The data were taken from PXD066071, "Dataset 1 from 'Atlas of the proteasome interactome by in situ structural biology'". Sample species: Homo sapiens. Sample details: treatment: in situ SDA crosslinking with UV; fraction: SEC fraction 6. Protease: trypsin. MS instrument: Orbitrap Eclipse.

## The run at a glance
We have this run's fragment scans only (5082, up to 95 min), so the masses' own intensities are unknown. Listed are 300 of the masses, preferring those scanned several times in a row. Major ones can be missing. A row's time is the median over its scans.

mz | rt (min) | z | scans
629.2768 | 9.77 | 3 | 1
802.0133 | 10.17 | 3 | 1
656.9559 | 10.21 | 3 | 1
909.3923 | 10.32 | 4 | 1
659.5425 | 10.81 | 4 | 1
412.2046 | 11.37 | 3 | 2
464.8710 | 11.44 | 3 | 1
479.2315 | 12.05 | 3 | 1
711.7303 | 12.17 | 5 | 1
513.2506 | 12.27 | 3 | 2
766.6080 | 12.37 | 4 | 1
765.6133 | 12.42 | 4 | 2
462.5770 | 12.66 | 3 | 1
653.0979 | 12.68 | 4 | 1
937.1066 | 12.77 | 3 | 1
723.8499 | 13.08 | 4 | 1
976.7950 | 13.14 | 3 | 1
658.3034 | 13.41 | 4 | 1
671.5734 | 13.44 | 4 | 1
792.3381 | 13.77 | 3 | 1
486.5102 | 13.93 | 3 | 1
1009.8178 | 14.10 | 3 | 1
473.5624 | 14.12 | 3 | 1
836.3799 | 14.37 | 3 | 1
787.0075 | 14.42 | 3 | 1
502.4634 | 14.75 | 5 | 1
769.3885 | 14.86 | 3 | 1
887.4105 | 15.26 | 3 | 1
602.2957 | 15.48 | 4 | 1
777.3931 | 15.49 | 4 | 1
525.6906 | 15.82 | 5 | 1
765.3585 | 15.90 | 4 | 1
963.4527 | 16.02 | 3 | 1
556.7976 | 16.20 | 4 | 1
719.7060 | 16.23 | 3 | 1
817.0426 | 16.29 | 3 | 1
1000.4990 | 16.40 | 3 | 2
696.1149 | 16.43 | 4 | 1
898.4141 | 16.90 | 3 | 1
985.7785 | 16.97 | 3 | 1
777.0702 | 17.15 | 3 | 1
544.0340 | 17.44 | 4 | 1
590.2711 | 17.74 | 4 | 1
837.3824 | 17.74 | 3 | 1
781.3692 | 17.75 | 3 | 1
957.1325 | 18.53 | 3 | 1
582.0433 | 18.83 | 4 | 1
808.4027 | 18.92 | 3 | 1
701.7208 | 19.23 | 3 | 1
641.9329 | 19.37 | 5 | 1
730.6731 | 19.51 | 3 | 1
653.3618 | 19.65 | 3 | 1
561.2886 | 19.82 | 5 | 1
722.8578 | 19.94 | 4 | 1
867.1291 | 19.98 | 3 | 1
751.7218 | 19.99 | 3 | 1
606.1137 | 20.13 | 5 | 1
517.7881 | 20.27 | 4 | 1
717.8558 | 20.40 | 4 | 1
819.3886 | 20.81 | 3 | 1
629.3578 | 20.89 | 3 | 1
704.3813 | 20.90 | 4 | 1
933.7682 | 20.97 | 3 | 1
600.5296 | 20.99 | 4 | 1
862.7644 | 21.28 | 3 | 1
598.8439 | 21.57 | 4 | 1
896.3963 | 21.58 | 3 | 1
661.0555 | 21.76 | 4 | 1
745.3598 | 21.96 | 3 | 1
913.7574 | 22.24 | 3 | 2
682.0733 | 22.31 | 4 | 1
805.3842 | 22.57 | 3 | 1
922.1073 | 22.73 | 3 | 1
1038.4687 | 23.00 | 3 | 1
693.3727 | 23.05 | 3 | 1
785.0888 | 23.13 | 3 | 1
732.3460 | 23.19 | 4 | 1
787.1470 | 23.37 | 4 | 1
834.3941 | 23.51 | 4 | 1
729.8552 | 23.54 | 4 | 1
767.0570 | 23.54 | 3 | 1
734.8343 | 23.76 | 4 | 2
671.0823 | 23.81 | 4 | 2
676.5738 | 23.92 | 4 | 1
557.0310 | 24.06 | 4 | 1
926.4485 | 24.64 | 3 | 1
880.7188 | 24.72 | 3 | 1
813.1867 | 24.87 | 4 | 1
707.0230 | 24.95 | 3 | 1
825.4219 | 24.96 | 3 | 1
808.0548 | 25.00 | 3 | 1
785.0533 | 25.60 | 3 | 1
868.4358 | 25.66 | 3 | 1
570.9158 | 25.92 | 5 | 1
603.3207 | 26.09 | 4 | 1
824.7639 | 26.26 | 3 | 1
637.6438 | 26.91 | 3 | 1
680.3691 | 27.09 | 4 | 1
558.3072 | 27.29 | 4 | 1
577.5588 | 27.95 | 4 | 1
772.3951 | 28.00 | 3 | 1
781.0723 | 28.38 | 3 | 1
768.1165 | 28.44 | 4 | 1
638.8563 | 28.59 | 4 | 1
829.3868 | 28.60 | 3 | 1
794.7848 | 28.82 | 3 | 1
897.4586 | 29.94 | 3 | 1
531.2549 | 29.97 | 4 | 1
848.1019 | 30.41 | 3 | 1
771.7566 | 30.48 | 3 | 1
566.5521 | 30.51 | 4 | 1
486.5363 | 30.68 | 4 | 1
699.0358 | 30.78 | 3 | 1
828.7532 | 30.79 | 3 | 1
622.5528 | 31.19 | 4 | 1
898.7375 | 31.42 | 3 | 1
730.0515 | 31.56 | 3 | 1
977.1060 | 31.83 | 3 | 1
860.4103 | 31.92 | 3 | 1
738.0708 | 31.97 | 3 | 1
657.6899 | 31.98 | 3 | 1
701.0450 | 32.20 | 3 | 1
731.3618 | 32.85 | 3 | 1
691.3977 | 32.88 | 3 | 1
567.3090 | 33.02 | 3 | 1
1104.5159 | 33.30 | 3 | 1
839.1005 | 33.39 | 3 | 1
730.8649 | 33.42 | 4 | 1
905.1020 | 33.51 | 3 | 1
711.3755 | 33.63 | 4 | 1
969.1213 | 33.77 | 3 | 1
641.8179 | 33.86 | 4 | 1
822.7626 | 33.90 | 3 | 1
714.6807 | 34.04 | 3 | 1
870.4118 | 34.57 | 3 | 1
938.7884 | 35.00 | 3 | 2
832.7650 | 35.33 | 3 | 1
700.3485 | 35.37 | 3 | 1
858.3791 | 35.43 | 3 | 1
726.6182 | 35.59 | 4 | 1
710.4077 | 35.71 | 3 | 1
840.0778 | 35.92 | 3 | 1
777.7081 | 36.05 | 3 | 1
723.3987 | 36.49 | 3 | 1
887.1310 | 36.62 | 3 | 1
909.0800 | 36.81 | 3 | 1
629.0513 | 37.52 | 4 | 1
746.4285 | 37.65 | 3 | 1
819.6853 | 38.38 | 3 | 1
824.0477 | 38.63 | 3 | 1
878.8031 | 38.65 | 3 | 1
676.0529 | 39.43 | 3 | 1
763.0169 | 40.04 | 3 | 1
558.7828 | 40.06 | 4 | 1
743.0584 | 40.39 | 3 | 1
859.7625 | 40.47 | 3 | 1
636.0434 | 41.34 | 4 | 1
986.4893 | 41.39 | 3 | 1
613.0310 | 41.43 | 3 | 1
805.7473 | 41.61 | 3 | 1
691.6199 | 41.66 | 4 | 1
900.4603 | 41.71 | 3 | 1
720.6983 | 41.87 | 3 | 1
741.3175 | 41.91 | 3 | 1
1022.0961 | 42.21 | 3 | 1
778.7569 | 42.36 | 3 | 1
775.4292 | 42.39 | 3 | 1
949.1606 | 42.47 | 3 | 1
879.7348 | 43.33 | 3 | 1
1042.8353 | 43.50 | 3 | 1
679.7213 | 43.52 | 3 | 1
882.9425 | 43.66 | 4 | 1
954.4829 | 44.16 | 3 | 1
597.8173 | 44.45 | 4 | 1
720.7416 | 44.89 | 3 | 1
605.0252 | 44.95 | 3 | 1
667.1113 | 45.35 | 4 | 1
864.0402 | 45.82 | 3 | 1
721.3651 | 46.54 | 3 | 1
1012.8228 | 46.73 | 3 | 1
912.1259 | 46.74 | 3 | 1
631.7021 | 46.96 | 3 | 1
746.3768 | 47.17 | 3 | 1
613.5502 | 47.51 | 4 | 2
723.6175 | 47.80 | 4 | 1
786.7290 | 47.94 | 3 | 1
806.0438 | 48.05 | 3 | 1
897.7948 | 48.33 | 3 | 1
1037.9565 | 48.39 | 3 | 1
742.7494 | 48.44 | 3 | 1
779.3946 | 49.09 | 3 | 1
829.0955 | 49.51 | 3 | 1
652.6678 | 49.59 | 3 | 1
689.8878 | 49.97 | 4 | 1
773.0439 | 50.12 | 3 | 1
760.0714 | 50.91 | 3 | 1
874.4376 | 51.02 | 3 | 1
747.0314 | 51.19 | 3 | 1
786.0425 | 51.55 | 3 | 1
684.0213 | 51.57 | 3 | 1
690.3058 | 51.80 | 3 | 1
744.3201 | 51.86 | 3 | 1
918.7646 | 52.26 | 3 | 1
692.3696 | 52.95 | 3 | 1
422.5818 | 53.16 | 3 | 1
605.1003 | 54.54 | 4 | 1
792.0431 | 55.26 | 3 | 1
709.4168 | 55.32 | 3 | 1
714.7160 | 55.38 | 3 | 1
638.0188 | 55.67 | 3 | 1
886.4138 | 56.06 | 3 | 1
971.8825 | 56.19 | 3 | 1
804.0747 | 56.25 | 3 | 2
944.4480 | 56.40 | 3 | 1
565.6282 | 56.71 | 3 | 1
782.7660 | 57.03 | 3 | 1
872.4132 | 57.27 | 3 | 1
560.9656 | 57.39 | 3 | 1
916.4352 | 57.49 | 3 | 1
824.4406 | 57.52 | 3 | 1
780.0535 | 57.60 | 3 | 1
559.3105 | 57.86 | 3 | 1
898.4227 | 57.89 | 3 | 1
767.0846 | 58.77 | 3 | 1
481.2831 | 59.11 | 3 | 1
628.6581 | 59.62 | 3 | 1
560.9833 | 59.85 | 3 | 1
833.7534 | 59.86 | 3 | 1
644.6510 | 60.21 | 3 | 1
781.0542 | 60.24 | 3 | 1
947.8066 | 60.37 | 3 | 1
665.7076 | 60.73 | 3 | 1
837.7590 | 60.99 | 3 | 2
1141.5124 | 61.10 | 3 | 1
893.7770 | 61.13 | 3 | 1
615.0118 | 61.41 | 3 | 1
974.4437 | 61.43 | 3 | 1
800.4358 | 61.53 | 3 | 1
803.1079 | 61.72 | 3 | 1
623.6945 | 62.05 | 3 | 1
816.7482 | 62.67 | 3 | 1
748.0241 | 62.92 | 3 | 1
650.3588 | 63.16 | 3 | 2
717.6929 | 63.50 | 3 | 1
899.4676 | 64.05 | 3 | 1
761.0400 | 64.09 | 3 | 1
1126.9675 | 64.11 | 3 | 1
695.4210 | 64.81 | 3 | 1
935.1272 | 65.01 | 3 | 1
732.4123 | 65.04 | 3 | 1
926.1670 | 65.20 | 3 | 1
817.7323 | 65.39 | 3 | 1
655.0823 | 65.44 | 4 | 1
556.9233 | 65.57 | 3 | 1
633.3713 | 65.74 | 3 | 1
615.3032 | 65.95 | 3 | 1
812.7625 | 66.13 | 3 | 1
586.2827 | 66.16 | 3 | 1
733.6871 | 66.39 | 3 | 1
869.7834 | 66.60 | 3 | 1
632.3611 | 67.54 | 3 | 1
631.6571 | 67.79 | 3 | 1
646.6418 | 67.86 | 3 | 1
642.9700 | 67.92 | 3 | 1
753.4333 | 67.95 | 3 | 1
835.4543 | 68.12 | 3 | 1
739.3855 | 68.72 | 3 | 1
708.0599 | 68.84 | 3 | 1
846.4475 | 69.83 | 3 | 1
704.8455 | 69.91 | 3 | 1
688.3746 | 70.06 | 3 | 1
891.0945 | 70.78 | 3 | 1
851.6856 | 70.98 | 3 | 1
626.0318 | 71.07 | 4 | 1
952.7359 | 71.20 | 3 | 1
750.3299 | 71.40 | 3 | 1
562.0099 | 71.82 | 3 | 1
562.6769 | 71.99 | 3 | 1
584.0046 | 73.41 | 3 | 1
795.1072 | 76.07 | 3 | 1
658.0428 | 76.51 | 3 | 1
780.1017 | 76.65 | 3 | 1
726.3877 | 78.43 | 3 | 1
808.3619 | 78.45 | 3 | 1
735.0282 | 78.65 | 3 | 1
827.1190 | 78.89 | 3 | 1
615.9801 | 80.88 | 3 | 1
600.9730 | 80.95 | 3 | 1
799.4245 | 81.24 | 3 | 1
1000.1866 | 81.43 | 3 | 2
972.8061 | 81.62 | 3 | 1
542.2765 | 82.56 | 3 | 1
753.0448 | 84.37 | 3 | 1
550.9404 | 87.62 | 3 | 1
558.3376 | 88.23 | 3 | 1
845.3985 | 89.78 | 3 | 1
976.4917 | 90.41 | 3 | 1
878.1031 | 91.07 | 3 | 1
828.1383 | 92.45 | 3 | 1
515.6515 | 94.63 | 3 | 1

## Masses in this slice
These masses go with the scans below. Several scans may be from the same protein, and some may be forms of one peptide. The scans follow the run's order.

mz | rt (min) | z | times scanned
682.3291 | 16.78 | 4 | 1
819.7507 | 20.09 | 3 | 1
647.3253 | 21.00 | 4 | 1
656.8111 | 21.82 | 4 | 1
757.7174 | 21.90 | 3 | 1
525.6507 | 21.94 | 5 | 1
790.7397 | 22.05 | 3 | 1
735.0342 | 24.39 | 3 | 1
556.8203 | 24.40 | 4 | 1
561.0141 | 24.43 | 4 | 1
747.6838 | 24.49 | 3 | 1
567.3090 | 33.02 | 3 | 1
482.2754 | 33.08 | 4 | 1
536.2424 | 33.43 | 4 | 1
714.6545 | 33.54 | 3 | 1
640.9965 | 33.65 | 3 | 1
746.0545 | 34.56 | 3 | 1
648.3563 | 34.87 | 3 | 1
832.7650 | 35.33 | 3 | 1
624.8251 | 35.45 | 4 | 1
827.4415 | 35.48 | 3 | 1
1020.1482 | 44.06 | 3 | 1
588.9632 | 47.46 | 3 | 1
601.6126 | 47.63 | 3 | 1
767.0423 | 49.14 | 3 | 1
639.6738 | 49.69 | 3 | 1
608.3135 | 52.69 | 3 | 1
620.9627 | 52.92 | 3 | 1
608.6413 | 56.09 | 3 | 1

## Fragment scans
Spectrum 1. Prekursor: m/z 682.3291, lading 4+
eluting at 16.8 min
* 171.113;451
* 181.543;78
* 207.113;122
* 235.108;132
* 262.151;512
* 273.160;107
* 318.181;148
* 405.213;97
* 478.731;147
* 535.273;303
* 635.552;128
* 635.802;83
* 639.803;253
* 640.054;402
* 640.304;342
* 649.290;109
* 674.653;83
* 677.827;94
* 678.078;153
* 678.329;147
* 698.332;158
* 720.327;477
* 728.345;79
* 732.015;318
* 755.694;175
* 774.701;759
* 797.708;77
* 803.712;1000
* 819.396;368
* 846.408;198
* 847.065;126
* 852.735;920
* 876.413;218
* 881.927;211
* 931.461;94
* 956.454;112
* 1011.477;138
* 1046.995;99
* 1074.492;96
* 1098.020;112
First choice: VAFSGATAC[Carbamidomethyl]VAHVDGVDLHVANTGDSR
ID confidence: near certain, 99%
Source protein: [Pyruvate dehydrogenase [acetyl-transferring]]-phosphatase 1, mitochondrial (PDP1, Q9P0J1)
Peak identities: 171.113 = b2, 207.113 = internal-FS-CO, 235.108 = internal-FS, 262.151 = y2, 318.181 = b3, 405.213 = b4, 478.731 = y9^2, 535.273 = y10^2, 639.803 = y25^4, 640.054 = y25^4 M+1, 640.304 = y25^4 M+2, 649.290 = y6, 674.653 = y19^3, 677.827 = precursor-H2O^4, 678.078 = precursor-NH3^4, 678.329 = precursor-NH3^4 M+1, 698.332 = y20^3, 720.327 = y7, 728.345 = y14^2, 732.015 = y21^3, 755.694 = y22^3, 774.701 = y23^3, 803.712 = y24^3, 819.396 = y8, 846.408 = y16^2, 852.735 = y25^3, 876.413 = y26^3, 881.927 = y17^2, 931.461 = y18^2, 956.454 = y9, 1011.477 = y19^2, 1046.995 = y20^2

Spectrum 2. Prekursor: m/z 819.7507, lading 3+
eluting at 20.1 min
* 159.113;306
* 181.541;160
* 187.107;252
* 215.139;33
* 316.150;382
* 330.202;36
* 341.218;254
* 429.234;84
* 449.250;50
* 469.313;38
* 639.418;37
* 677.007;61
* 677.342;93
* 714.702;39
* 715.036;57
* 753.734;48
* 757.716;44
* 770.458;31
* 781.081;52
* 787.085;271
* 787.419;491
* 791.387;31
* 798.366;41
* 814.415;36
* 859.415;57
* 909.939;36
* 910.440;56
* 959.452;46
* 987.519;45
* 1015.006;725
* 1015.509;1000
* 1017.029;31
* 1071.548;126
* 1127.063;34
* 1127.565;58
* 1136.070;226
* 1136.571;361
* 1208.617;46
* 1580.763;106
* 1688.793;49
First choice: SVELPLTHPEYYEEMGIKPPK
ID confidence: near certain, 99%
Source protein: 26S proteasome regulatory subunit 4 (PSMC1, P62191)
Peak identities: 159.113 = a2, 187.107 = b2, 215.139 = internal-LT, 316.150 = b3, 341.218 = y3, 429.234 = b4, 449.250 = internal-PLTH, 469.313 = y4, 639.418 = y6, 714.702 = y18^3, 715.036 = y18^3 M+1, 757.716 = y19^3, 770.458 = y7, 859.415 = y14^2, 909.939 = y15^2, 910.440 = y15^2 M+1, 1015.006 = y17^2, 1015.509 = y17^2 M+1, 1071.548 = y18^2, 1127.063 = y19-H2O^2, 1127.565 = y19-NH3^2, 1136.070 = y19^2, 1136.571 = y19^2 M+1, 1580.763 = y13

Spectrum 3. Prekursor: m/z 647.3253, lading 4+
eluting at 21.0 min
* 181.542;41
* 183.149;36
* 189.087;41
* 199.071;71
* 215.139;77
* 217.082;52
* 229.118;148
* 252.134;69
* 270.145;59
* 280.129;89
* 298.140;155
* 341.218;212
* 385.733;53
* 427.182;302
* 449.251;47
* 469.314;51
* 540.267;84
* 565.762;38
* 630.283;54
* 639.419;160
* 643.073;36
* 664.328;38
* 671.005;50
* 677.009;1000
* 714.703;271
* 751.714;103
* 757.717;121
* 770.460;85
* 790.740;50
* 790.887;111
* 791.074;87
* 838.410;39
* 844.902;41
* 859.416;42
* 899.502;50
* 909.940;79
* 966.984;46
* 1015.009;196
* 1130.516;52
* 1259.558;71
Against scan 2, the neutral mass is about 129.04 Da heavier. Recurring here: that scan's y4, y6, y7, y14^2, y15^2, y17^2, y18^3 and y19^3.
First choice: ESVELPLTHPEYYEEMGIKPPK
ID confidence: near certain, 99%
Source protein: 26S proteasome regulatory subunit 4 (PSMC1, P62191)
Peak identities: 189.087 = a2, 199.071 = b2-H2O, 215.139 = internal-LT, 217.082 = b2, 229.118 = internal-VE, 298.140 = b3-H2O, 341.218 = y3, 385.733 = y7^2, 427.182 = b4-H2O, 449.251 = internal-PLTH, 469.314 = y4, 540.267 = b5-H2O, 639.419 = y6, 643.073 = precursor-NH3^4, 677.009 = y17^3, 714.703 = y18^3, 757.717 = y19^3, 770.460 = y7, 790.740 = y20^3, 790.887 = y13^2, 791.074 = y20^3 M+1, 859.416 = y14^2, 899.502 = y8, 909.940 = y15^2, 1015.009 = y17^2

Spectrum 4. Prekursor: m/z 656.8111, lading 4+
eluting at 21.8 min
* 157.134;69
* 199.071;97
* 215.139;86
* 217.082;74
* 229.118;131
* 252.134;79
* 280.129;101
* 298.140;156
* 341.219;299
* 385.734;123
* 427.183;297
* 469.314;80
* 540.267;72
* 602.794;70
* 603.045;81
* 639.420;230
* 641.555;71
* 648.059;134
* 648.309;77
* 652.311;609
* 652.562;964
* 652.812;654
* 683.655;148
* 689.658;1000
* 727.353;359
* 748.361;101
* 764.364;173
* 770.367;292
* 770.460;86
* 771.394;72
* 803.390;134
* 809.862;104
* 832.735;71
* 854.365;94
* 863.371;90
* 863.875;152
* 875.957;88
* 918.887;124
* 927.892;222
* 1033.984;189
First choice: ESVELPLTHPEYYEEMGIKPPK + a calcium ion in place of two protons (+37.947 Da) (site open)
ID confidence: toss-up, 40%
Source protein: 26S proteasome regulatory subunit 4 (PSMC1, P62191), if the peptide is right
Peak identities: 199.071 = b2-H2O, 215.139 = internal-LT, 217.082 = b2, 229.118 = internal-VE, 298.140 = b3-H2O, 341.219 = y3, 385.734 = y7^2, 427.183 = b4-H2O, 469.314 = y4, 540.267 = b5-H2O, 602.794 = y20^4, 603.045 = y20^4 M+1, 639.420 = y6, 652.311 = precursor-H2O^4, 652.562 = precursor-NH3^4, 652.812 = precursor-NH3^4 M+1, 689.658 = y17^3, 727.353 = y18^3, 770.367 = y19^3, 770.460 = y7, 803.390 = y20^3, 809.862 = y13^2, 854.365 = b14-H2O^2, 863.371 = b14^2, 863.875 = b14^2 M+1, 918.887 = b15-H2O^2, 927.892 = b15^2, 1033.984 = y17^2

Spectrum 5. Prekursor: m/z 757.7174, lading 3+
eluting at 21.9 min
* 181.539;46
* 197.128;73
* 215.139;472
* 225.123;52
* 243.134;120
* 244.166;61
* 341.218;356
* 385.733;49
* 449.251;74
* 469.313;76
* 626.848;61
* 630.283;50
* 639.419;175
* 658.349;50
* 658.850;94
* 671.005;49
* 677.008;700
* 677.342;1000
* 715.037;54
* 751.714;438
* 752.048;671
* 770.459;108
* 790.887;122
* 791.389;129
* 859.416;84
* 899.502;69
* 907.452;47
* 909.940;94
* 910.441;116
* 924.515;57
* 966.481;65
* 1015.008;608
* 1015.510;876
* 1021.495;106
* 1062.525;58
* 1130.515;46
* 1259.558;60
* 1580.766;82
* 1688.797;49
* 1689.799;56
Compared with scan 2, this peptide measures about 186.10 Da lighter. The peaks in common include that scan's y3, y4, y6, y7, y13, y14^2, y15^2 and y17^2. Shifted by that mass: scan 2's b4 to 243.134 (b2 here).
First choice: ELPLTHPEYYEEMGIKPPK
ID confidence: near certain, 99%
Source protein: 26S proteasome regulatory subunit 4 (PSMC1, P62191)
Peak identities: 215.139 = a2, 225.123 = b2-H2O, 243.134 = b2, 244.166 = y2, 341.218 = y3, 385.733 = y7^2, 449.251 = internal-PLTH, 469.313 = y4, 639.419 = y6, 677.008 = y17^3, 677.342 = y17^3 M+1, 751.714 = precursor-H2O^3, 752.048 = precursor-NH3^3, 770.459 = y7, 790.887 = y13^2, 791.389 = y13^2 M+1, 859.416 = y14^2, 899.502 = y8, 909.940 = y15^2, 910.441 = y15^2 M+1, 966.481 = y16^2, 1015.008 = y17^2, 1015.510 = y17^2 M+1, 1062.525 = b9-H2O, 1580.766 = y13

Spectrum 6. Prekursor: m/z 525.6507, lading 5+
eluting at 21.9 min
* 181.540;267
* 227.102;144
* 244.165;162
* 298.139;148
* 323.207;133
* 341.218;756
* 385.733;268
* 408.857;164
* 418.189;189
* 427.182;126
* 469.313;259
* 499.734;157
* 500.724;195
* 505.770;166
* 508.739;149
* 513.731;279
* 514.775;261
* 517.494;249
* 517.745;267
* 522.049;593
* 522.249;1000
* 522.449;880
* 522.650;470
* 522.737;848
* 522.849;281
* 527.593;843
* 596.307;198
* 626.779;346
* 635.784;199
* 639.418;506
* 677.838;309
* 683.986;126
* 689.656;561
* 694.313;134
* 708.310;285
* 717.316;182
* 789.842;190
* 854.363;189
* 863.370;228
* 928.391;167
First choice: ESVELPLTHPEYYEEMGIKPPK plus a calcium ion in place of two protons (+37.947 Da), site not determined
ID confidence: toss-up, 40%
Source protein: 26S proteasome regulatory subunit 4 (PSMC1, P62191), if the peptide is right
Peak identities: 227.102 = internal-PE, 244.165 = y2, 298.139 = b3-H2O, 323.207 = y3-H2O, 341.218 = y3, 385.733 = y7^2, 469.313 = y4, 505.770 = y9-H2O^2, 513.731 = b9-H2O^2, 514.775 = y9^2, 522.049 = precursor-H2O^5, 522.249 = precursor-NH3^5, 522.449 = precursor-NH3^5 M+1, 522.650 = precursor-NH3^5 M+2, 522.737 = b9^2, 522.849 = precursor-NH3^5 M+3, 527.593 = y13^3, 596.307 = y10^2, 626.779 = b11-H2O^2, 635.784 = b11^2, 639.418 = y6, 677.838 = y11^2, 708.310 = b12-H2O^2, 717.316 = b12^2, 789.842 = b13-H2O^2, 854.363 = b14-H2O^2, 863.370 = b14^2

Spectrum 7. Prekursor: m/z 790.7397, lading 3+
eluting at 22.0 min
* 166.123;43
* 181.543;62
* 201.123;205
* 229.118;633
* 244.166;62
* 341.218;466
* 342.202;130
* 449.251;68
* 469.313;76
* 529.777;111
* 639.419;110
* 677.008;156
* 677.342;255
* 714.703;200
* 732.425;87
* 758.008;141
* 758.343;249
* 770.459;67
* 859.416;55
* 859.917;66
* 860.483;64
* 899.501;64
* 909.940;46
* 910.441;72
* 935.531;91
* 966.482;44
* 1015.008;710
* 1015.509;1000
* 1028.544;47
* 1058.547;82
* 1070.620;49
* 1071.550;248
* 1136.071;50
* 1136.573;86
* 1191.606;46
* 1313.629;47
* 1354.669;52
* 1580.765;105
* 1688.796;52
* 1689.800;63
Relative to scan 2, the neutral mass is about 87.03 Da lighter. The peaks in common include that scan's y7, y13, y14^2, y15^2, y17^2, y18^2, y18^3 and y19^2. Moved by the same mass: scan 2's b3 to 229.118 (b2 here), b4 to 342.202 (b3 here).
First choice: VELPLTHPEYYEEMGIKPPK
ID confidence: near certain, 99%
Source protein: 26S proteasome regulatory subunit 4 (PSMC1, P62191)
Peak identities: 201.123 = a2, 229.118 = b2, 244.166 = y2, 341.218 = y3, 342.202 = b3, 449.251 = internal-PLTH, 469.313 = y4, 639.419 = y6, 677.008 = y17^3, 677.342 = y17^3 M+1, 714.703 = y18^3, 770.459 = y7, 859.416 = y14^2, 859.917 = y14^2 M+1, 899.501 = y8, 909.940 = y15^2, 910.441 = y15^2 M+1, 966.482 = y16^2, 1015.008 = y17^2, 1015.509 = b17^2, 1028.544 = y9, 1071.550 = y18^2, 1136.071 = y19^2, 1136.573 = y19^2 M+1, 1191.606 = y10, 1354.669 = y11, 1580.765 = y13

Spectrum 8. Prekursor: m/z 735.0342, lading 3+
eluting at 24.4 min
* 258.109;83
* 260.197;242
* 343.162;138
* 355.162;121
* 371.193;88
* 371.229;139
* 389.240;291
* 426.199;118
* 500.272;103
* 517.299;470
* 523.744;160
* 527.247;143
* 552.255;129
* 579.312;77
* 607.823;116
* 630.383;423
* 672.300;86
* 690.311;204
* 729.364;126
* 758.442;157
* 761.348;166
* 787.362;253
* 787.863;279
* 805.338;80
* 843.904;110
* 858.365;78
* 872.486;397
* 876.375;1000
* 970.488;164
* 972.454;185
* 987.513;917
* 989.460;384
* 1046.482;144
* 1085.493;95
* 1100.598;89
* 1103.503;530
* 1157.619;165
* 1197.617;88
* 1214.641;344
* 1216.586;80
First choice: APQETYADIGGLDNQIQEIK
ID confidence: near certain, 99%
Source protein: 26S proteasome regulatory subunit 4 (PSMC1, P62191)
Peak identities: 258.109 = internal-QE, 260.197 = y2, 343.162 = internal-LDN, 355.162 = internal-PQE, 371.193 = internal-IQE, 371.229 = y3-H2O, 389.240 = y3, 426.199 = b4, 500.272 = y4-NH3, 517.299 = y4, 527.247 = b5, 579.312 = y10^2, 607.823 = y11^2, 630.383 = y5, 672.300 = b6-H2O, 690.311 = b6, 729.364 = precursor-NH3^3, 758.442 = y6, 761.348 = b7, 858.365 = b8-H2O, 872.486 = y7, 876.375 = b8, 970.488 = y8-NH3, 987.513 = y8, 989.460 = b9, 1046.482 = b10, 1085.493 = b11-H2O, 1100.598 = y9, 1103.503 = b11, 1157.619 = y10, 1197.617 = y11-NH3, 1214.641 = y11, 1216.586 = b12

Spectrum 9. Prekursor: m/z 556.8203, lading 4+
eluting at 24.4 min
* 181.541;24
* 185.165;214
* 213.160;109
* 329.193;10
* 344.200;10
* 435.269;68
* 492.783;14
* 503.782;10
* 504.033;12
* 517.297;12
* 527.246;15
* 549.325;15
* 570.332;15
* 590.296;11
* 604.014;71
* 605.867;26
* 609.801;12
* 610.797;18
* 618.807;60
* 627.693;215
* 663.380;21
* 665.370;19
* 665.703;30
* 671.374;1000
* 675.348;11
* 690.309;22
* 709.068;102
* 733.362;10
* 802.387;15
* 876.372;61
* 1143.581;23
First choice: VIMATNRIDILDSALLRPGR
ID confidence: near certain, 99%
Source protein: 26S proteasome regulatory subunit 8 (PSMC5, P62195)
Peak identities: 185.165 = a2, 213.160 = b2, 329.193 = y3, 344.200 = b3, 435.269 = y8^2, 492.783 = y9^2, 503.782 = y18^4, 504.033 = y18^4 M+1, 549.325 = y10^2, 570.332 = y15^3, 604.014 = y16^3, 605.867 = y11^2, 627.693 = y17^3, 663.380 = y12^2, 671.374 = y18^3, 709.068 = y19^3

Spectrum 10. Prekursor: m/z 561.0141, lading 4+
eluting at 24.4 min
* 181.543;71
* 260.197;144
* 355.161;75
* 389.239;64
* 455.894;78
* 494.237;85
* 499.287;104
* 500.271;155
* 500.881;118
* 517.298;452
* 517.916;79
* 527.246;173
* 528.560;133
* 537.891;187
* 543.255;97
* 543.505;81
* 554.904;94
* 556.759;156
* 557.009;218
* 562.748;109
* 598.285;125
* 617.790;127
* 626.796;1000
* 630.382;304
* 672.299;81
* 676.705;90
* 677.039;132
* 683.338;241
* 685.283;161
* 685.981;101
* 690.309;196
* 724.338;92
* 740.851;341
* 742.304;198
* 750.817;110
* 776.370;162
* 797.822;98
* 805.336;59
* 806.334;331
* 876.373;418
Relative to scan 8, the neutral mass is about 37.95 Da heavier. Shared peaks include that scan's b5, b6, b8, y2, y3, y4 and y5. Shifted by that mass, divided by the ion's charge: that scan's y10^2 to 598.285, y11^2 to 626.796.
First choice: APQETYADIGGLDNQIQEIK, carrying a calcium ion in place of two protons (+37.947 Da) at an undetermined site
ID confidence: very likely, 90%
Source protein: 26S proteasome regulatory subunit 4 (PSMC1, P62191)
Peak identities: 260.197 = y2, 355.161 = internal-PQE, 389.239 = y3, 499.287 = y4-H2O, 500.271 = y4-NH3, 517.298 = y4, 527.246 = b5, 543.255 = y19^4, 543.505 = y19^4 M+1, 556.759 = precursor-NH3^4, 557.009 = precursor-NH3^4 M+1, 598.285 = y10^2, 617.790 = y11-H2O^2, 626.796 = y11^2, 630.382 = y5, 672.299 = b6-H2O, 683.338 = y12^2, 690.309 = b6, 740.851 = y13^2, 776.370 = y14^2, 876.373 = b8

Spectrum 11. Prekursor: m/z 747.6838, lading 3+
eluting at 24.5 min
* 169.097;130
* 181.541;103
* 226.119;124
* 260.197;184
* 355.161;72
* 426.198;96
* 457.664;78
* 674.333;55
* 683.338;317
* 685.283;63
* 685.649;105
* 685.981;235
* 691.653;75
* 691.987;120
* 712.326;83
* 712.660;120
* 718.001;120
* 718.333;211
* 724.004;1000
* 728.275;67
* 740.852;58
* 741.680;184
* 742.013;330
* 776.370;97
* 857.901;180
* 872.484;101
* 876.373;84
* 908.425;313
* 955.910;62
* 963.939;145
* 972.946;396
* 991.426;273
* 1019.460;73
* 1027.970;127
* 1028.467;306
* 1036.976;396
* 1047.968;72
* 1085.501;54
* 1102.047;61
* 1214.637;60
The same neutral mass as scan 10, in a different charge state and at about the same time. The peaks in common include that scan's b8, y2, y12^2, y13^2 and y14^2.
First choice: APQETYADIGGLDNQIQEIK plus a calcium ion in place of two protons (+37.947 Da), site not determined
ID confidence: very likely, 90%
Source protein: 26S proteasome regulatory subunit 4 (PSMC1, P62191)
Peak identities: 169.097 = b2, 226.119 = internal-PQ, 260.197 = y2, 355.161 = internal-PQE, 426.198 = b4, 674.333 = y12-H2O^2, 683.338 = y12^2, 691.653 = y18^3, 691.987 = y18^3 M+1, 724.004 = y19^3, 740.852 = y13^2, 741.680 = precursor-H2O^3, 742.013 = precursor-NH3^3, 776.370 = y14^2, 857.901 = y15^2, 872.484 = y7, 876.373 = b8, 908.425 = y16^2, 963.939 = y17-H2O^2, 972.946 = y17^2, 1027.970 = y18-H2O^2, 1028.467 = b10-H2O, 1036.976 = y18^2, 1085.501 = y19^2

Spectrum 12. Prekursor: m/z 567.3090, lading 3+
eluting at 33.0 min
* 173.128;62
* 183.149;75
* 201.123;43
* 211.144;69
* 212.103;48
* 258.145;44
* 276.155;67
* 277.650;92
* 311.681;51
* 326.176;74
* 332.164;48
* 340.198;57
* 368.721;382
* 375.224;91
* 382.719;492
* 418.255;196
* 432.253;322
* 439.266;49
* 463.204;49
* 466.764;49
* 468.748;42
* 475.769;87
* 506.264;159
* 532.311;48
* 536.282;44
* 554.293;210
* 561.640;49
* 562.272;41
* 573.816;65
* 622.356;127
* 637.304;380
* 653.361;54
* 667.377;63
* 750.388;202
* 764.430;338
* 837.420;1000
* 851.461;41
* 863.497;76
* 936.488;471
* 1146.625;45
First choice: PNKVDPLVSLMMVEK
ID confidence: near certain, 99%
Source protein: 26S proteasome regulatory subunit 8 (PSMC5, P62195)
Peak identities: 173.128 = internal-SL-CO, 183.149 = internal-PL-CO, 201.123 = internal-SL, 211.144 = internal-PL, 212.103 = b2, 258.145 = y2-H2O, 276.155 = y2, 277.650 = b5^2, 326.176 = b6^2, 332.164 = internal-SLM, 340.198 = b3, 375.224 = y3, 382.719 = b7^2, 432.253 = b8^2, 439.266 = b4, 463.204 = internal-SLMM, 466.764 = b9-H2O^2, 468.748 = y8^2, 475.769 = b9^2, 506.264 = y4, 532.311 = b10^2, 536.282 = b5-H2O, 554.293 = b5, 573.816 = y10^2, 637.304 = y5, 750.388 = y6, 764.430 = b7, 837.420 = y7, 863.497 = b8, 936.488 = y8, 1146.625 = y10

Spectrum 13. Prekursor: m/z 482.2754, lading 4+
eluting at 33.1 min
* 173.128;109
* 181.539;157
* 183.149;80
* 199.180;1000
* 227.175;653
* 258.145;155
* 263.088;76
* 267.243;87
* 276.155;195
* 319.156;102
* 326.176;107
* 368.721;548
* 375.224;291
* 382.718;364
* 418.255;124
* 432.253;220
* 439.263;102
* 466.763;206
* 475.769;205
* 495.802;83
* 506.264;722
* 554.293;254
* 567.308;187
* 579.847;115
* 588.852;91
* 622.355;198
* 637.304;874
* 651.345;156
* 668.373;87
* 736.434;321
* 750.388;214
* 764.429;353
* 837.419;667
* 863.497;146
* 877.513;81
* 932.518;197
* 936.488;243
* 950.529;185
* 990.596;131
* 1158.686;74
Against scan 12, this peptide measures about 226.17 Da heavier. Shared peaks include that scan's y2, y3, y4, y5, y6, y7 and y8. Shifted by that mass, divided by the ion's charge: scan 12's b6^2 to 439.263 (b8^2 here), b7 to 990.596 (b9 here), b7^2 to 495.802 (b9^2 here), b9^2 to 588.852 (b11^2 here).
First choice: ILPNKVDPLVSLMMVEK
ID confidence: near certain, 99%
Source protein: 26S proteasome regulatory subunit 8 (PSMC5, P62195)
Peak identities: 199.180 = a2, 227.175 = b2, 258.145 = y2-H2O, 263.088 = internal-MM, 276.155 = y2, 319.156 = y5^2, 375.224 = y3, 439.263 = b8^2, 495.802 = b9^2, 506.264 = y4, 554.293 = internal-PNKVD, 567.308 = y15^3, 579.847 = b11-H2O^2, 588.852 = b11^2, 637.304 = y5, 651.345 = internal-PNKVDP, 750.388 = y6, 837.419 = y7, 877.513 = b8, 936.488 = y8, 990.596 = b9, 1158.686 = b11-H2O

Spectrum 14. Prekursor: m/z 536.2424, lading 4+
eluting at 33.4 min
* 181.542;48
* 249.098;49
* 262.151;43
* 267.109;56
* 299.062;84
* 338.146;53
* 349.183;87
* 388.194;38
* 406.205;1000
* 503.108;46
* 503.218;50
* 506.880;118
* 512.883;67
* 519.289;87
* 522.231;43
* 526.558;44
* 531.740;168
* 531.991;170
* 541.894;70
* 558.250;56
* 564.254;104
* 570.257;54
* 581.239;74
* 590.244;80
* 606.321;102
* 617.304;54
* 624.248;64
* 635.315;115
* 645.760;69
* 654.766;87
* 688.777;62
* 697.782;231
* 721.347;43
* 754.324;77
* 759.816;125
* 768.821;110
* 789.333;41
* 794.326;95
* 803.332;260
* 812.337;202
First choice: EHAPSIIFMDEIDSIGSSR with a calcium ion in place of two protons (+37.947 Da) (unlocalised)
ID confidence: very likely, 90%
Source protein: 26S proteasome regulatory subunit 8 (PSMC5, P62195)
Peak identities: 249.098 = b2-H2O, 262.151 = y2, 267.109 = b2, 338.146 = b3, 349.183 = y3, 388.194 = y4-H2O, 406.205 = y4, 519.289 = y5, 522.231 = b5, 531.740 = precursor-H2O^4, 531.991 = precursor-NH3^4, 606.321 = y6, 617.304 = b6-H2O, 624.248 = y11^2, 635.315 = b6, 645.760 = b11-H2O^2, 654.766 = b11^2, 688.777 = y12-H2O^2, 697.782 = y12^2, 721.347 = y7, 754.324 = y13^2, 759.816 = b13-H2O^2, 768.821 = b13^2, 803.332 = b14-H2O^2, 812.337 = b14^2

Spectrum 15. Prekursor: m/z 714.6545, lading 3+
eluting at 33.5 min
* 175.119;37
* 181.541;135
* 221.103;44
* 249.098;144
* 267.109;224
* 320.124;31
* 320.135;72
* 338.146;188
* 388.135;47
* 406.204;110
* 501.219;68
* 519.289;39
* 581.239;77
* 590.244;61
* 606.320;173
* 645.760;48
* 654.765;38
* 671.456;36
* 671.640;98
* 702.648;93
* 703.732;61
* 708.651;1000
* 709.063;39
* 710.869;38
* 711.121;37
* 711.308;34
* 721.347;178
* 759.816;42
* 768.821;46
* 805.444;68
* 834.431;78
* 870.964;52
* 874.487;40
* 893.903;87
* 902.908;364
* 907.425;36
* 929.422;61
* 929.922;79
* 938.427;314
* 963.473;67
The same neutral mass as scan 14, at another charge and at about the same time. A modification may sit on another residue here, which would move the fragments between the two sites. Recurring here: that scan's b2, b3, b11^2, b13^2, y4, y5, y6 and y7.
First choice: EHAPSIIFMDEIDSIGSSR, carrying a calcium ion in place of two protons (+37.947 Da) at an undetermined site
ID confidence: very likely, 90%
Source protein: 26S proteasome regulatory subunit 8 (PSMC5, P62195)
Peak identities: 175.119 = y1, 249.098 = b2-H2O, 267.109 = b2, 320.135 = b3-H2O, 338.146 = b3, 406.204 = y4, 519.289 = y5, 581.239 = b10-H2O^2, 590.244 = b10^2, 606.320 = y6, 645.760 = b11-H2O^2, 654.765 = b11^2, 671.640 = y18^3, 708.651 = precursor-H2O^3, 711.308 = b12^2, 721.347 = y7, 759.816 = b13-H2O^2, 768.821 = b13^2, 834.431 = y8, 893.903 = y16-H2O^2, 902.908 = y16^2, 929.422 = y17-H2O^2, 929.922 = y17-H2O^2 M+1, 938.427 = y17^2, 963.473 = y9

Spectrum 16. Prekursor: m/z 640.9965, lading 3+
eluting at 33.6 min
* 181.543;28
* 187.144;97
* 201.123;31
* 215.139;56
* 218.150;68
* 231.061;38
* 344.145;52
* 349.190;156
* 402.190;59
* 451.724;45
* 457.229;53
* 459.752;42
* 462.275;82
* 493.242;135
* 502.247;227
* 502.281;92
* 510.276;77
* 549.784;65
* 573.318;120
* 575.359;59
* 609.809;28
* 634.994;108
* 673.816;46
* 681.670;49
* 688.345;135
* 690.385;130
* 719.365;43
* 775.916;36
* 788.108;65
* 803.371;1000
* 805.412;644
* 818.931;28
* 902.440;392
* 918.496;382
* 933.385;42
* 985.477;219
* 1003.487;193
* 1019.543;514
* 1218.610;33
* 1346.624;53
First choice: RMTLADDVTLDDLIMAK
ID confidence: near certain, 99%
Source protein: 26S proteasome regulatory subunit 4 (PSMC1, P62191)
Peak identities: 187.144 = internal-TL-CO, 201.123 = y2-NH3, 215.139 = internal-TL, 218.150 = y2, 231.061 = internal-DD, 344.145 = internal-LDD, 349.190 = y3, 402.190 = b7^2, 451.724 = b8^2, 457.229 = internal-LDDL, 459.752 = y8^2, 462.275 = y4, 493.242 = b9-H2O^2, 502.247 = b9^2, 502.281 = b4, 510.276 = y9^2, 549.784 = b10-H2O^2, 573.318 = b5, 575.359 = y5, 634.994 = precursor-H2O^3, 673.816 = b12^2, 688.345 = b6, 690.385 = y6, 803.371 = b7, 805.412 = y7, 902.440 = b8, 918.496 = y8, 985.477 = b9-H2O, 1003.487 = b9, 1019.543 = y9, 1346.624 = b12

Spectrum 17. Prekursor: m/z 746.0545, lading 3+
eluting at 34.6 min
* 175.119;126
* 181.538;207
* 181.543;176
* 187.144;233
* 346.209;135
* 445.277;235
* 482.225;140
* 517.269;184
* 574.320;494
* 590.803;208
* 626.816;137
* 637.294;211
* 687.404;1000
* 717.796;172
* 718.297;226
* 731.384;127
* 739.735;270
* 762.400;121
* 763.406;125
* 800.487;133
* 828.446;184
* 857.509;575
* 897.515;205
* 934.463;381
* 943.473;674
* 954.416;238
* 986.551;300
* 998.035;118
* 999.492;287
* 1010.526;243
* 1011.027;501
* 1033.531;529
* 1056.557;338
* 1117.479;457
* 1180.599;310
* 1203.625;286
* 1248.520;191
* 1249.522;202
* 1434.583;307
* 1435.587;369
First choice: VAEEHAPSIVFIDEID[Dehydrated]AIGTK
ID confidence: long shot, 15%
Close rivals: VAEEHAPSIVFIDEIDAIGT[Dehydrated]K, long shot, 15%; VAEEHAPSIVFIDE[Dehydrated]IDAIGTK, long shot, 5%
Source protein: 26S proteasome regulatory subunit 4 (PSMC1, P62191), if the peptide is right
Peak identities (top candidate): 517.269 = b10^2, 590.803 = b11^2, 637.294 = b6, 828.446 = y8, 934.463 = b9, 943.473 = y9, 1033.531 = b10, 1056.557 = y10, 1180.599 = b11, 1203.625 = y11

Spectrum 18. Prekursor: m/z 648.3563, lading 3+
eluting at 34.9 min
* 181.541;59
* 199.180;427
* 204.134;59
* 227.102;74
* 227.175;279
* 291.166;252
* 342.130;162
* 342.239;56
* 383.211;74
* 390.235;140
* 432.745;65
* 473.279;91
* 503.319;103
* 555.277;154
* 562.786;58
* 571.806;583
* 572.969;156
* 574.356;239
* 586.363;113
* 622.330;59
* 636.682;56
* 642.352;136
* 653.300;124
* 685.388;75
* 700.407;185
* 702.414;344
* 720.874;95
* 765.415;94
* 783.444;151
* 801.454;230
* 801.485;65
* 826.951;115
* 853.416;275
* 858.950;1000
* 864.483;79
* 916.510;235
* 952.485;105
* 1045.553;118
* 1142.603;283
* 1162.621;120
First choice: ILPN[Deamidated]KVDPLVSLMM[Oxidation]VEK
ID confidence: toss-up, 40%
Close rivals: ILPN[Deamidated]KVDPLVSLM[Oxidation]MVEK, long shot, 25%
Source protein: 26S proteasome regulatory subunit 8 (PSMC5, P62195), if the peptide is right
Peak identities (top candidate): 199.180 = a2, 227.175 = b2, 555.277 = internal-PN[Deamidated]KVD, 572.969 = y15^3, 642.352 = precursor-H2O^3, 653.300 = y5, 826.951 = y15-CH4SO^2, 853.416 = y7, 858.950 = y15^2, 952.485 = y8, 1162.621 = y10

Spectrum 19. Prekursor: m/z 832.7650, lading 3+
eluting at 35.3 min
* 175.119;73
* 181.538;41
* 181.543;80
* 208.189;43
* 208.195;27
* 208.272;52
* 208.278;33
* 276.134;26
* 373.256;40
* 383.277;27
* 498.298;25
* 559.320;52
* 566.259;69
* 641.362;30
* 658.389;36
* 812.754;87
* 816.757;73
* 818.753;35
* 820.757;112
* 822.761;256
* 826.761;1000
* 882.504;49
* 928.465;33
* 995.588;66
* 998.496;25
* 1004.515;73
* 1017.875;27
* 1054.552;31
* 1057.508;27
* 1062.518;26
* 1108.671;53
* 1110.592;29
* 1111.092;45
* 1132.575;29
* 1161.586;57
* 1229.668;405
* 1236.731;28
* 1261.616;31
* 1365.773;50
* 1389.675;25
First choice: unknown

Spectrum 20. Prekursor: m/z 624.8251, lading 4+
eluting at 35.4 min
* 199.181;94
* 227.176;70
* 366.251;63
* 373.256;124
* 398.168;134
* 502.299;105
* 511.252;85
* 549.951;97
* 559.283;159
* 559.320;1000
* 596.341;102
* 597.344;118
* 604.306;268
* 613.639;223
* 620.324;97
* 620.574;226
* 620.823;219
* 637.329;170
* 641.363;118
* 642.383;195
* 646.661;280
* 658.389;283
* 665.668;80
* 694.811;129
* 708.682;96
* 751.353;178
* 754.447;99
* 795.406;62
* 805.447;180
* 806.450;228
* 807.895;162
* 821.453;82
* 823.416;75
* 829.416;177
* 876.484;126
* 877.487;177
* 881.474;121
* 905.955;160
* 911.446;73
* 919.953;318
First choice: LLREELQLLQEQGSYVGEVVR + a calcium ion in place of two protons (+37.947 Da) (site open)
ID confidence: very likely, 90%
Source protein: 26S proteasome regulatory subunit 8 (PSMC5, P62195)
Peak identities: 199.181 = a2, 227.176 = b2, 366.251 = b3-NH3, 373.256 = y3, 502.299 = y4, 559.320 = y5, 620.324 = precursor-H2O^4, 620.574 = precursor-NH3^4, 620.823 = precursor-NH3^4 M+1, 641.363 = b5, 658.389 = y6, 694.811 = y12^2, 751.353 = y13^2, 754.447 = b6, 807.895 = y14^2, 821.453 = y7, 829.416 = b14-H2O^2, 911.446 = b15-NH3^2, 919.953 = b15^2

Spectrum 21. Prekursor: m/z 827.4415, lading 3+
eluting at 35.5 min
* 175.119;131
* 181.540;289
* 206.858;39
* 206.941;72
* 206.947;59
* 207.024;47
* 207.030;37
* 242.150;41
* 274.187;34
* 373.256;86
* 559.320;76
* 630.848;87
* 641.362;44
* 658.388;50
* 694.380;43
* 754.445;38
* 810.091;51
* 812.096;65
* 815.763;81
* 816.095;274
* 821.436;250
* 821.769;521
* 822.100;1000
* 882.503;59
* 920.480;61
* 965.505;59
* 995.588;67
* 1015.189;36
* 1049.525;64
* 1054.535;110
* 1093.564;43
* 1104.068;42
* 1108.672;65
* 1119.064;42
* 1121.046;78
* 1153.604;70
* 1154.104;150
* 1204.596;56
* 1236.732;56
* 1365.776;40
Relative to scan 20, the neutral mass is about 15.97 Da lighter. Shared peaks include scan 20's b5, b6, y3, y5 and y6.
First choice: LLREELQLLQEQGSYVGEVVR, carrying a sodium ion in place of a proton (+21.982 Da) at an undetermined site
ID confidence: very likely, 90%
Source protein: 26S proteasome regulatory subunit 8 (PSMC5, P62195)
Peak identities: 175.119 = y1, 242.150 = internal-LQ, 274.187 = y2, 373.256 = y3, 559.320 = y5, 641.362 = b5, 658.388 = y6, 694.380 = b11^2, 754.445 = b6, 821.769 = precursor-NH3^3, 822.100 = precursor-NH3^3 M+1, 882.503 = b7, 920.480 = y16^2, 965.505 = y9, 995.588 = b8, 1049.525 = y18^2, 1054.535 = b18^2, 1093.564 = y10, 1104.068 = b19^2, 1108.672 = b9, 1119.064 = y19-NH3^2, 1153.604 = b20^2, 1154.104 = b20^2 M+1, 1236.732 = b10

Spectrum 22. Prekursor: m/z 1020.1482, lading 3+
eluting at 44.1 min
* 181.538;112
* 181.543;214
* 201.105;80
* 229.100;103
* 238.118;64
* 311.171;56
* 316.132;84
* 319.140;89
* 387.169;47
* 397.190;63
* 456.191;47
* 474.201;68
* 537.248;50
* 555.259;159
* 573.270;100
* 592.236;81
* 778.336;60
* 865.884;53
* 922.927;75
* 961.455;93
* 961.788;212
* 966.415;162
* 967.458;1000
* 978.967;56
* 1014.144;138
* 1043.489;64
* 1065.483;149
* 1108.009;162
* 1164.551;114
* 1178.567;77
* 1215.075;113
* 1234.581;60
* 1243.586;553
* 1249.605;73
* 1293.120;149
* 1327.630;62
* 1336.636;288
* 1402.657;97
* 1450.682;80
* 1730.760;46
First choice: GTPMSVGTLEEIIDDNHAIVSTSVGSEHY
ID confidence: near certain, 99%
Source protein: 26S proteasome regulatory subunit 4 (PSMC1, P62191)
Peak identities: 201.105 = internal-PM-CO, 229.100 = internal-PM, 238.118 = b3-H2O, 316.132 = internal-PMS, 319.140 = y2, 387.169 = b4, 456.191 = b5-H2O, 474.201 = b5, 555.259 = b6-H2O, 573.270 = b6, 592.236 = y5, 778.336 = y7, 865.884 = y16^2, 966.415 = y9, 967.458 = y27^3, 978.967 = y18^2, 1014.144 = precursor-H2O^3, 1043.489 = y19^2, 1065.483 = y10, 1108.009 = y20^2, 1164.551 = y21^2, 1178.567 = y11, 1215.075 = y22^2, 1234.581 = y23-H2O^2, 1243.586 = y23^2, 1249.605 = y12, 1293.120 = y24^2, 1327.630 = y25-H2O^2, 1336.636 = y25^2, 1450.682 = y27^2, 1730.760 = y16

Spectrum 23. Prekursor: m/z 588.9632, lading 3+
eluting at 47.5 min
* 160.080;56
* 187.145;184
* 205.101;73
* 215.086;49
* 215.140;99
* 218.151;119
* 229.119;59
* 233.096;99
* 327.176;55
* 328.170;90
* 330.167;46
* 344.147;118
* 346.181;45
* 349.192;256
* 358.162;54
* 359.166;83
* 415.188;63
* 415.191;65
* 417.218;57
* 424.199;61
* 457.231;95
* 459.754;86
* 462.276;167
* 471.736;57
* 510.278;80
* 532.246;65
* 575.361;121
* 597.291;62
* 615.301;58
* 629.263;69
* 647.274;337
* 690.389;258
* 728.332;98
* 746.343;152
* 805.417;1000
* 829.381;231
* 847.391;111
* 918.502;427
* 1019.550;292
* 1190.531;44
Relative to scan 16, the neutral mass is about 156.10 Da lighter. Recurring here: scan 16's y4, y5, y6, y7, y8, y8^2, y9 and y9^2. Shifted by that mass: scan 16's b4 to 346.181 (b3 here), b5 to 417.218 (b4 here), b6 to 532.246 (b5 here), b7 to 647.274 (b6 here), b8 to 746.343 (b7 here).
First choice: MTLADDVTLDDLIMAK
ID confidence: near certain, 99%
Source protein: 26S proteasome regulatory subunit 4 (PSMC1, P62191)
Peak identities: 187.145 = internal-TL-CO, 205.101 = a2, 215.086 = b2-H2O, 215.140 = internal-TL, 218.151 = y2, 229.119 = internal-LD, 233.096 = b2, 328.170 = b3-H2O, 330.167 = internal-TLD, 344.147 = internal-LDD, 346.181 = b3, 349.192 = y3, 415.188 = internal-LADD, 417.218 = b4, 457.231 = internal-LDDL, 459.754 = y8^2, 462.276 = y4, 510.278 = y9^2, 532.246 = b5, 575.361 = y5, 629.263 = b6-H2O, 647.274 = b6, 690.389 = y6, 728.332 = b7-H2O, 746.343 = b7, 805.417 = y7, 829.381 = b8-H2O, 847.391 = b8, 918.502 = y8, 1019.550 = y9, 1190.531 = b11

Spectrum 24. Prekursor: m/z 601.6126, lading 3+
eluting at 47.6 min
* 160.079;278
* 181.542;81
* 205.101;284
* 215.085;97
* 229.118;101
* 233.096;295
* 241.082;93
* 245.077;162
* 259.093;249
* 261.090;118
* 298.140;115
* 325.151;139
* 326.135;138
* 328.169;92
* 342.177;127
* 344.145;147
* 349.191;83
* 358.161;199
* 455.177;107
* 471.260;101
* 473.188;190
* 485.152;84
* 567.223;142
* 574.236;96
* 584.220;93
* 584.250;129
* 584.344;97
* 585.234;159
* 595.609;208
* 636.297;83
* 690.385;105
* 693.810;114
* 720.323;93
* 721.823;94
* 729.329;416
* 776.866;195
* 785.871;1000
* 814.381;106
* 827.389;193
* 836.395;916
First choice: MTLADDVTLDDLIMAK, carrying a calcium ion in place of two protons (+37.947 Da) at an undetermined site
ID confidence: toss-up, 40%
Source protein: 26S proteasome regulatory subunit 4 (PSMC1, P62191), if the peptide is right
Peak identities: 205.101 = a2, 215.085 = b2-H2O, 229.118 = internal-DL, 233.096 = b2, 328.169 = b3-H2O, 349.191 = y3, 595.609 = precursor-H2O^3, 636.297 = y11^2, 690.385 = y6, 693.810 = y12^2, 720.323 = y13-H2O^2, 729.329 = y13^2, 776.866 = y14-H2O^2, 785.871 = y14^2, 827.389 = y15-H2O^2, 836.395 = y15^2

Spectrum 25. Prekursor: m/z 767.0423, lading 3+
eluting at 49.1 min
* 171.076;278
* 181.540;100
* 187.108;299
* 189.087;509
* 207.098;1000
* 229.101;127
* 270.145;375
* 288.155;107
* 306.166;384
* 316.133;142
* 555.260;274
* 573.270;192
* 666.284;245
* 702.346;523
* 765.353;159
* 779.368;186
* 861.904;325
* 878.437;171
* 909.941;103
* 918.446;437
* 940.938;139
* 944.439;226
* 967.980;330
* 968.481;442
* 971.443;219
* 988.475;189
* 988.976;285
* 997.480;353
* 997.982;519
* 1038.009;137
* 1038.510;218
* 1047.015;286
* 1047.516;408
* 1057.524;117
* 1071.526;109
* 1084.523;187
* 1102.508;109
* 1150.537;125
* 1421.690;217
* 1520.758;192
Relative to scan 22, this peptide measures about 759.32 Da lighter. The peaks in common include scan 22's b6. Shifted by that mass: that scan's y9 to 207.098 (y2 here), y10 to 306.166 (y3 here), y16 to 971.443 (y9 here).
First choice: GTPMSVGTLEEIIDDNHAIVST
ID confidence: very likely, 90%
Source protein: 26S proteasome regulatory subunit 4 (PSMC1, P62191)
Peak identities: 187.108 = internal-SV, 189.087 = y2-H2O, 207.098 = y2, 229.101 = internal-PM, 288.155 = y3-H2O, 306.166 = y3, 316.133 = internal-PMS, 555.260 = b6-H2O, 573.270 = b6, 940.938 = b18^2, 971.443 = y9, 988.475 = b19-H2O^2, 988.976 = b19-NH3^2, 997.480 = b19^2, 997.982 = b19^2 M+1, 1038.009 = b20-H2O^2, 1038.510 = b20-NH3^2, 1047.015 = b20^2, 1047.516 = b20^2 M+1, 1084.523 = y10, 1102.508 = b11

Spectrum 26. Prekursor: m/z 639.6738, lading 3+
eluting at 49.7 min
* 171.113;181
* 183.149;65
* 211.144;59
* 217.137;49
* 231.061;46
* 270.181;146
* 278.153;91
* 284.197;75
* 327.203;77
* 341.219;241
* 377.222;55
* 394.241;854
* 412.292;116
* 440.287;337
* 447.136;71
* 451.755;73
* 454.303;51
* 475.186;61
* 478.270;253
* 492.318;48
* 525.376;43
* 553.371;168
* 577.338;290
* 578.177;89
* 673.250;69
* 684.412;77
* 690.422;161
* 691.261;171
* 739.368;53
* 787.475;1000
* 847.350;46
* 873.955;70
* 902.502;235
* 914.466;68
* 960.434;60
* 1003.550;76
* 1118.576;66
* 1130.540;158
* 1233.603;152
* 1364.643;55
First choice: AVIGVLMDDTDPLVTVMK
ID confidence: near certain, 99%
Source protein: 26S proteasome regulatory subunit 4 (PSMC1, P62191)
Peak identities: 171.113 = b2, 183.149 = internal-PL-CO, 211.144 = internal-PL, 231.061 = internal-DD, 270.181 = internal-VIG, 278.153 = y2, 284.197 = b3, 341.219 = b4, 377.222 = y3, 394.241 = y7^2, 412.292 = a5, 440.287 = b5, 447.136 = internal-DDTD, 451.755 = y8^2, 475.186 = internal-LMDD, 478.270 = y4, 525.376 = a6, 553.371 = b6, 577.338 = y5, 684.412 = b7, 690.422 = y6, 739.368 = y13^2, 787.475 = y7, 873.955 = y16^2, 902.502 = y8, 914.466 = b9, 1003.550 = y9, 1118.576 = y10, 1130.540 = b11, 1233.603 = y11, 1364.643 = y12

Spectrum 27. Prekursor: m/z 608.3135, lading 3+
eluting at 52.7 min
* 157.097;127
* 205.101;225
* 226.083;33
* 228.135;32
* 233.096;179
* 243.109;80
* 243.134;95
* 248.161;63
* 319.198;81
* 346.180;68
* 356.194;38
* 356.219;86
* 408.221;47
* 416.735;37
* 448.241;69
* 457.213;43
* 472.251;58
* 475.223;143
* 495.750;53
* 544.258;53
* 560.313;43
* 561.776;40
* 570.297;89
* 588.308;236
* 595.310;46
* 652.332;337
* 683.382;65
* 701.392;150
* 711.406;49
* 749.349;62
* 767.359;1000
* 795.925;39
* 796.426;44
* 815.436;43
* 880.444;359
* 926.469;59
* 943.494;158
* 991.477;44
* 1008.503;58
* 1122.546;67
First choice: TMLELLNQLDGFEATK
ID confidence: near certain, 99%
Source protein: 26S proteasome regulatory subunit 8 (PSMC5, P62195)
Peak identities: 205.101 = a2, 228.135 = internal-LN, 233.096 = b2, 243.109 = internal-NQ, 243.134 = internal-LE, 248.161 = y2, 319.198 = y3, 346.180 = b3, 356.194 = internal-LNQ, 356.219 = internal-LEL, 448.241 = y4, 457.213 = b4-H2O, 475.223 = b4, 495.750 = y9-H2O^2, 560.313 = a5, 561.776 = y10^2, 570.297 = b5-H2O, 588.308 = b5, 595.310 = y5, 652.332 = y6, 683.382 = b6-H2O, 701.392 = b6, 749.349 = y7-H2O, 767.359 = y7, 795.925 = y14^2, 796.426 = y14^2 M+1, 815.436 = b7, 880.444 = y8, 926.469 = b8-NH3, 943.494 = b8, 991.477 = y9-NH3, 1008.503 = y9, 1122.546 = y10

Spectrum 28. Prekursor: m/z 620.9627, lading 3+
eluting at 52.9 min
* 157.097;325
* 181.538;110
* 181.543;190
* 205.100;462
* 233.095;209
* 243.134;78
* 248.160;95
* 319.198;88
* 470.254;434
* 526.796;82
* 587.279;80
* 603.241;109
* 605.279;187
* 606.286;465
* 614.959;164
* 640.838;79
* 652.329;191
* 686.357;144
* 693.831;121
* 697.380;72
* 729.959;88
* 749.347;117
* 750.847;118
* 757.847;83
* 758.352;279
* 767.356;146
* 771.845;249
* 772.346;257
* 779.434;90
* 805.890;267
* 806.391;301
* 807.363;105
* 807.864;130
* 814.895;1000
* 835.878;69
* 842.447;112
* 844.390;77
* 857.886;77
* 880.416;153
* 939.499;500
First choice: TMLELLNQLDGFEATK with a calcium ion in place of two protons (+37.947 Da); the site is not settled
ID confidence: toss-up, 40%
Source protein: 26S proteasome regulatory subunit 8 (PSMC5, P62195), if the peptide is right
Peak identities: 205.100 = a2, 233.095 = b2, 243.134 = internal-LE, 248.160 = y2, 319.198 = y3, 587.279 = y15^3, 614.959 = precursor-H2O^3, 652.329 = y6, 693.831 = y12^2, 749.347 = y13-H2O^2, 758.352 = y13^2, 805.890 = y14-H2O^2, 806.391 = y14-H2O^2 M+1, 814.895 = y14^2, 880.416 = y15^2

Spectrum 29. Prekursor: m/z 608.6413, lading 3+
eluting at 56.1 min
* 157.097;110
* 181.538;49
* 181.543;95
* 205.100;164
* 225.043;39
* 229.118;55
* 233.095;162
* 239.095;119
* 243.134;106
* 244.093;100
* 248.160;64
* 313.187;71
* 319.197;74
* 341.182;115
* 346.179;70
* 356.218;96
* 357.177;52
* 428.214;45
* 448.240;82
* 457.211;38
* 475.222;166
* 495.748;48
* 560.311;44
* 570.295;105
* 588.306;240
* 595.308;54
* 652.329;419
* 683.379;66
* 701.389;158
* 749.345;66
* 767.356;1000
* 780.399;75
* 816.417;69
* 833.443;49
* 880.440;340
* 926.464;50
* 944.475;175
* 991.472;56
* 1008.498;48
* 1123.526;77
Compared with scan 27, this peptide measures about 0.98 Da heavier. Shared peaks include that scan's y2, y3, y4, y5, y6, y7, y8 and y9. Shifted by that mass: scan 27's b7 to 816.417, b8 to 944.475, y10 to 1123.526.
First choice: TMLELLN[Deamidated]QLDGFEATK
ID confidence: near certain, 98%
Source protein: 26S proteasome regulatory subunit 8 (PSMC5, P62195)
Peak identities: 205.100 = a2, 229.118 = internal-LN[Deamidated], 233.095 = b2, 243.134 = internal-LE, 244.093 = internal-N[Deamidated]Q, 248.160 = y2, 319.197 = y3, 346.179 = b3, 356.218 = internal-LEL, 357.177 = internal-LN[Deamidated]Q, 448.240 = y4, 457.211 = b4-H2O, 475.222 = b4, 495.748 = y9-H2O^2, 560.311 = a5, 570.295 = b5-H2O, 588.306 = b5, 595.308 = y5, 652.329 = y6, 683.379 = b6-H2O, 701.389 = b6, 749.345 = y7-H2O, 767.356 = y7, 816.417 = b7, 880.440 = y8, 926.464 = b8-H2O, 944.475 = b8, 991.472 = y9-NH3, 1008.498 = y9, 1123.526 = y10

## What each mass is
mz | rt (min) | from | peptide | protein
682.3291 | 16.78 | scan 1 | VAFSGATAC[Carbamidomethyl]VAHVDGVDLHVANTGDSR | PDP1
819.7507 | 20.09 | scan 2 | SVELPLTHPEYYEEMGIKPPK | PSMC1
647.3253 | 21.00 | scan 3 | ESVELPLTHPEYYEEMGIKPPK | PSMC1
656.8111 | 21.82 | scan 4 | ESVELPLTHPEYYEEMGIKPPK + a calcium ion in place of two protons (+37.947 Da) (site open) (only a guess) | PSMC1, if the peptide is right
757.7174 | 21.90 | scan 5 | ELPLTHPEYYEEMGIKPPK | PSMC1
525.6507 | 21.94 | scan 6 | ESVELPLTHPEYYEEMGIKPPK plus a calcium ion in place of two protons (+37.947 Da), site not determined (only a guess) | PSMC1, if the peptide is right
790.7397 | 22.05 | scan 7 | VELPLTHPEYYEEMGIKPPK | PSMC1
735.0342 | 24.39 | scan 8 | APQETYADIGGLDNQIQEIK | PSMC1
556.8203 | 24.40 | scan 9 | VIMATNRIDILDSALLRPGR | PSMC5
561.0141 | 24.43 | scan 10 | APQETYADIGGLDNQIQEIK, carrying a calcium ion in place of two protons (+37.947 Da) at an undetermined site | PSMC1
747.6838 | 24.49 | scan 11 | APQETYADIGGLDNQIQEIK, carrying a calcium ion in place of two protons (+37.947 Da) at an undetermined site | PSMC1
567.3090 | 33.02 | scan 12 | PNKVDPLVSLMMVEK | PSMC5
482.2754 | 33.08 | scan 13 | ILPNKVDPLVSLMMVEK | PSMC5
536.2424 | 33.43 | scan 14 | EHAPSIIFMDEIDSIGSSR plus a calcium ion in place of two protons (+37.947 Da), site not determined | PSMC5
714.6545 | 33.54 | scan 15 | EHAPSIIFMDEIDSIGSSR plus a calcium ion in place of two protons (+37.947 Da), site not determined | PSMC5
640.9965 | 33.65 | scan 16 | RMTLADDVTLDDLIMAK | PSMC1
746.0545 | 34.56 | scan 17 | VAEEHAPSIVFIDEID[Dehydrated]AIGTK (only a guess) | PSMC1, if the peptide is right
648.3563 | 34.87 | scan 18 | ILPN[Deamidated]KVDPLVSLMM[Oxidation]VEK (only a guess) | PSMC5, if the peptide is right
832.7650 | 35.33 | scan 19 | unknown | -
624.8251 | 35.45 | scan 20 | LLREELQLLQEQGSYVGEVVR plus a calcium ion in place of two protons (+37.947 Da), site not determined | PSMC5
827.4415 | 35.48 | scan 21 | LLREELQLLQEQGSYVGEVVR + a sodium ion in place of a proton (+21.982 Da) (site open) | PSMC5
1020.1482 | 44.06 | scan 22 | GTPMSVGTLEEIIDDNHAIVSTSVGSEHY | PSMC1
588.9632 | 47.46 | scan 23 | MTLADDVTLDDLIMAK | PSMC1
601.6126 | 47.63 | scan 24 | MTLADDVTLDDLIMAK and a calcium ion in place of two protons (+37.947 Da), position not fixed by the fragments (only a guess) | PSMC1, if the peptide is right
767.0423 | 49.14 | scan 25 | GTPMSVGTLEEIIDDNHAIVST | PSMC1
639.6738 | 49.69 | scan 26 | AVIGVLMDDTDPLVTVMK | PSMC1
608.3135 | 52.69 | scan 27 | TMLELLNQLDGFEATK | PSMC5
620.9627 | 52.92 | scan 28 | TMLELLNQLDGFEATK and a calcium ion in place of two protons (+37.947 Da), position not fixed by the fragments (only a guess) | PSMC5, if the peptide is right
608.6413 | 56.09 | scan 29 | TMLELLN[Deamidated]QLDGFEATK | PSMC5

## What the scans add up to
- Scans 2, 3, 5, 7, 8, 10, 11, 16, 22, 23, 25 and 26: 10 peptides of 26S proteasome regulatory subunit 4 (PSMC1, P62191). These scans cover residues 104-132, 158-175, 179-220 and 371-387 of its 440 residues. Scans 4, 6, 17 and 24 may belong here too.
- Scans 9, 12, 13, 14, 15, 20, 21, 27 and 29: 6 peptides of 26S proteasome regulatory subunit 8 (PSMC5, P62195). These scans cover residues 58-78, 126-142, 240-258, 272-287 and 291-310 of its 406 residues. Scans 18 and 28 may belong here too.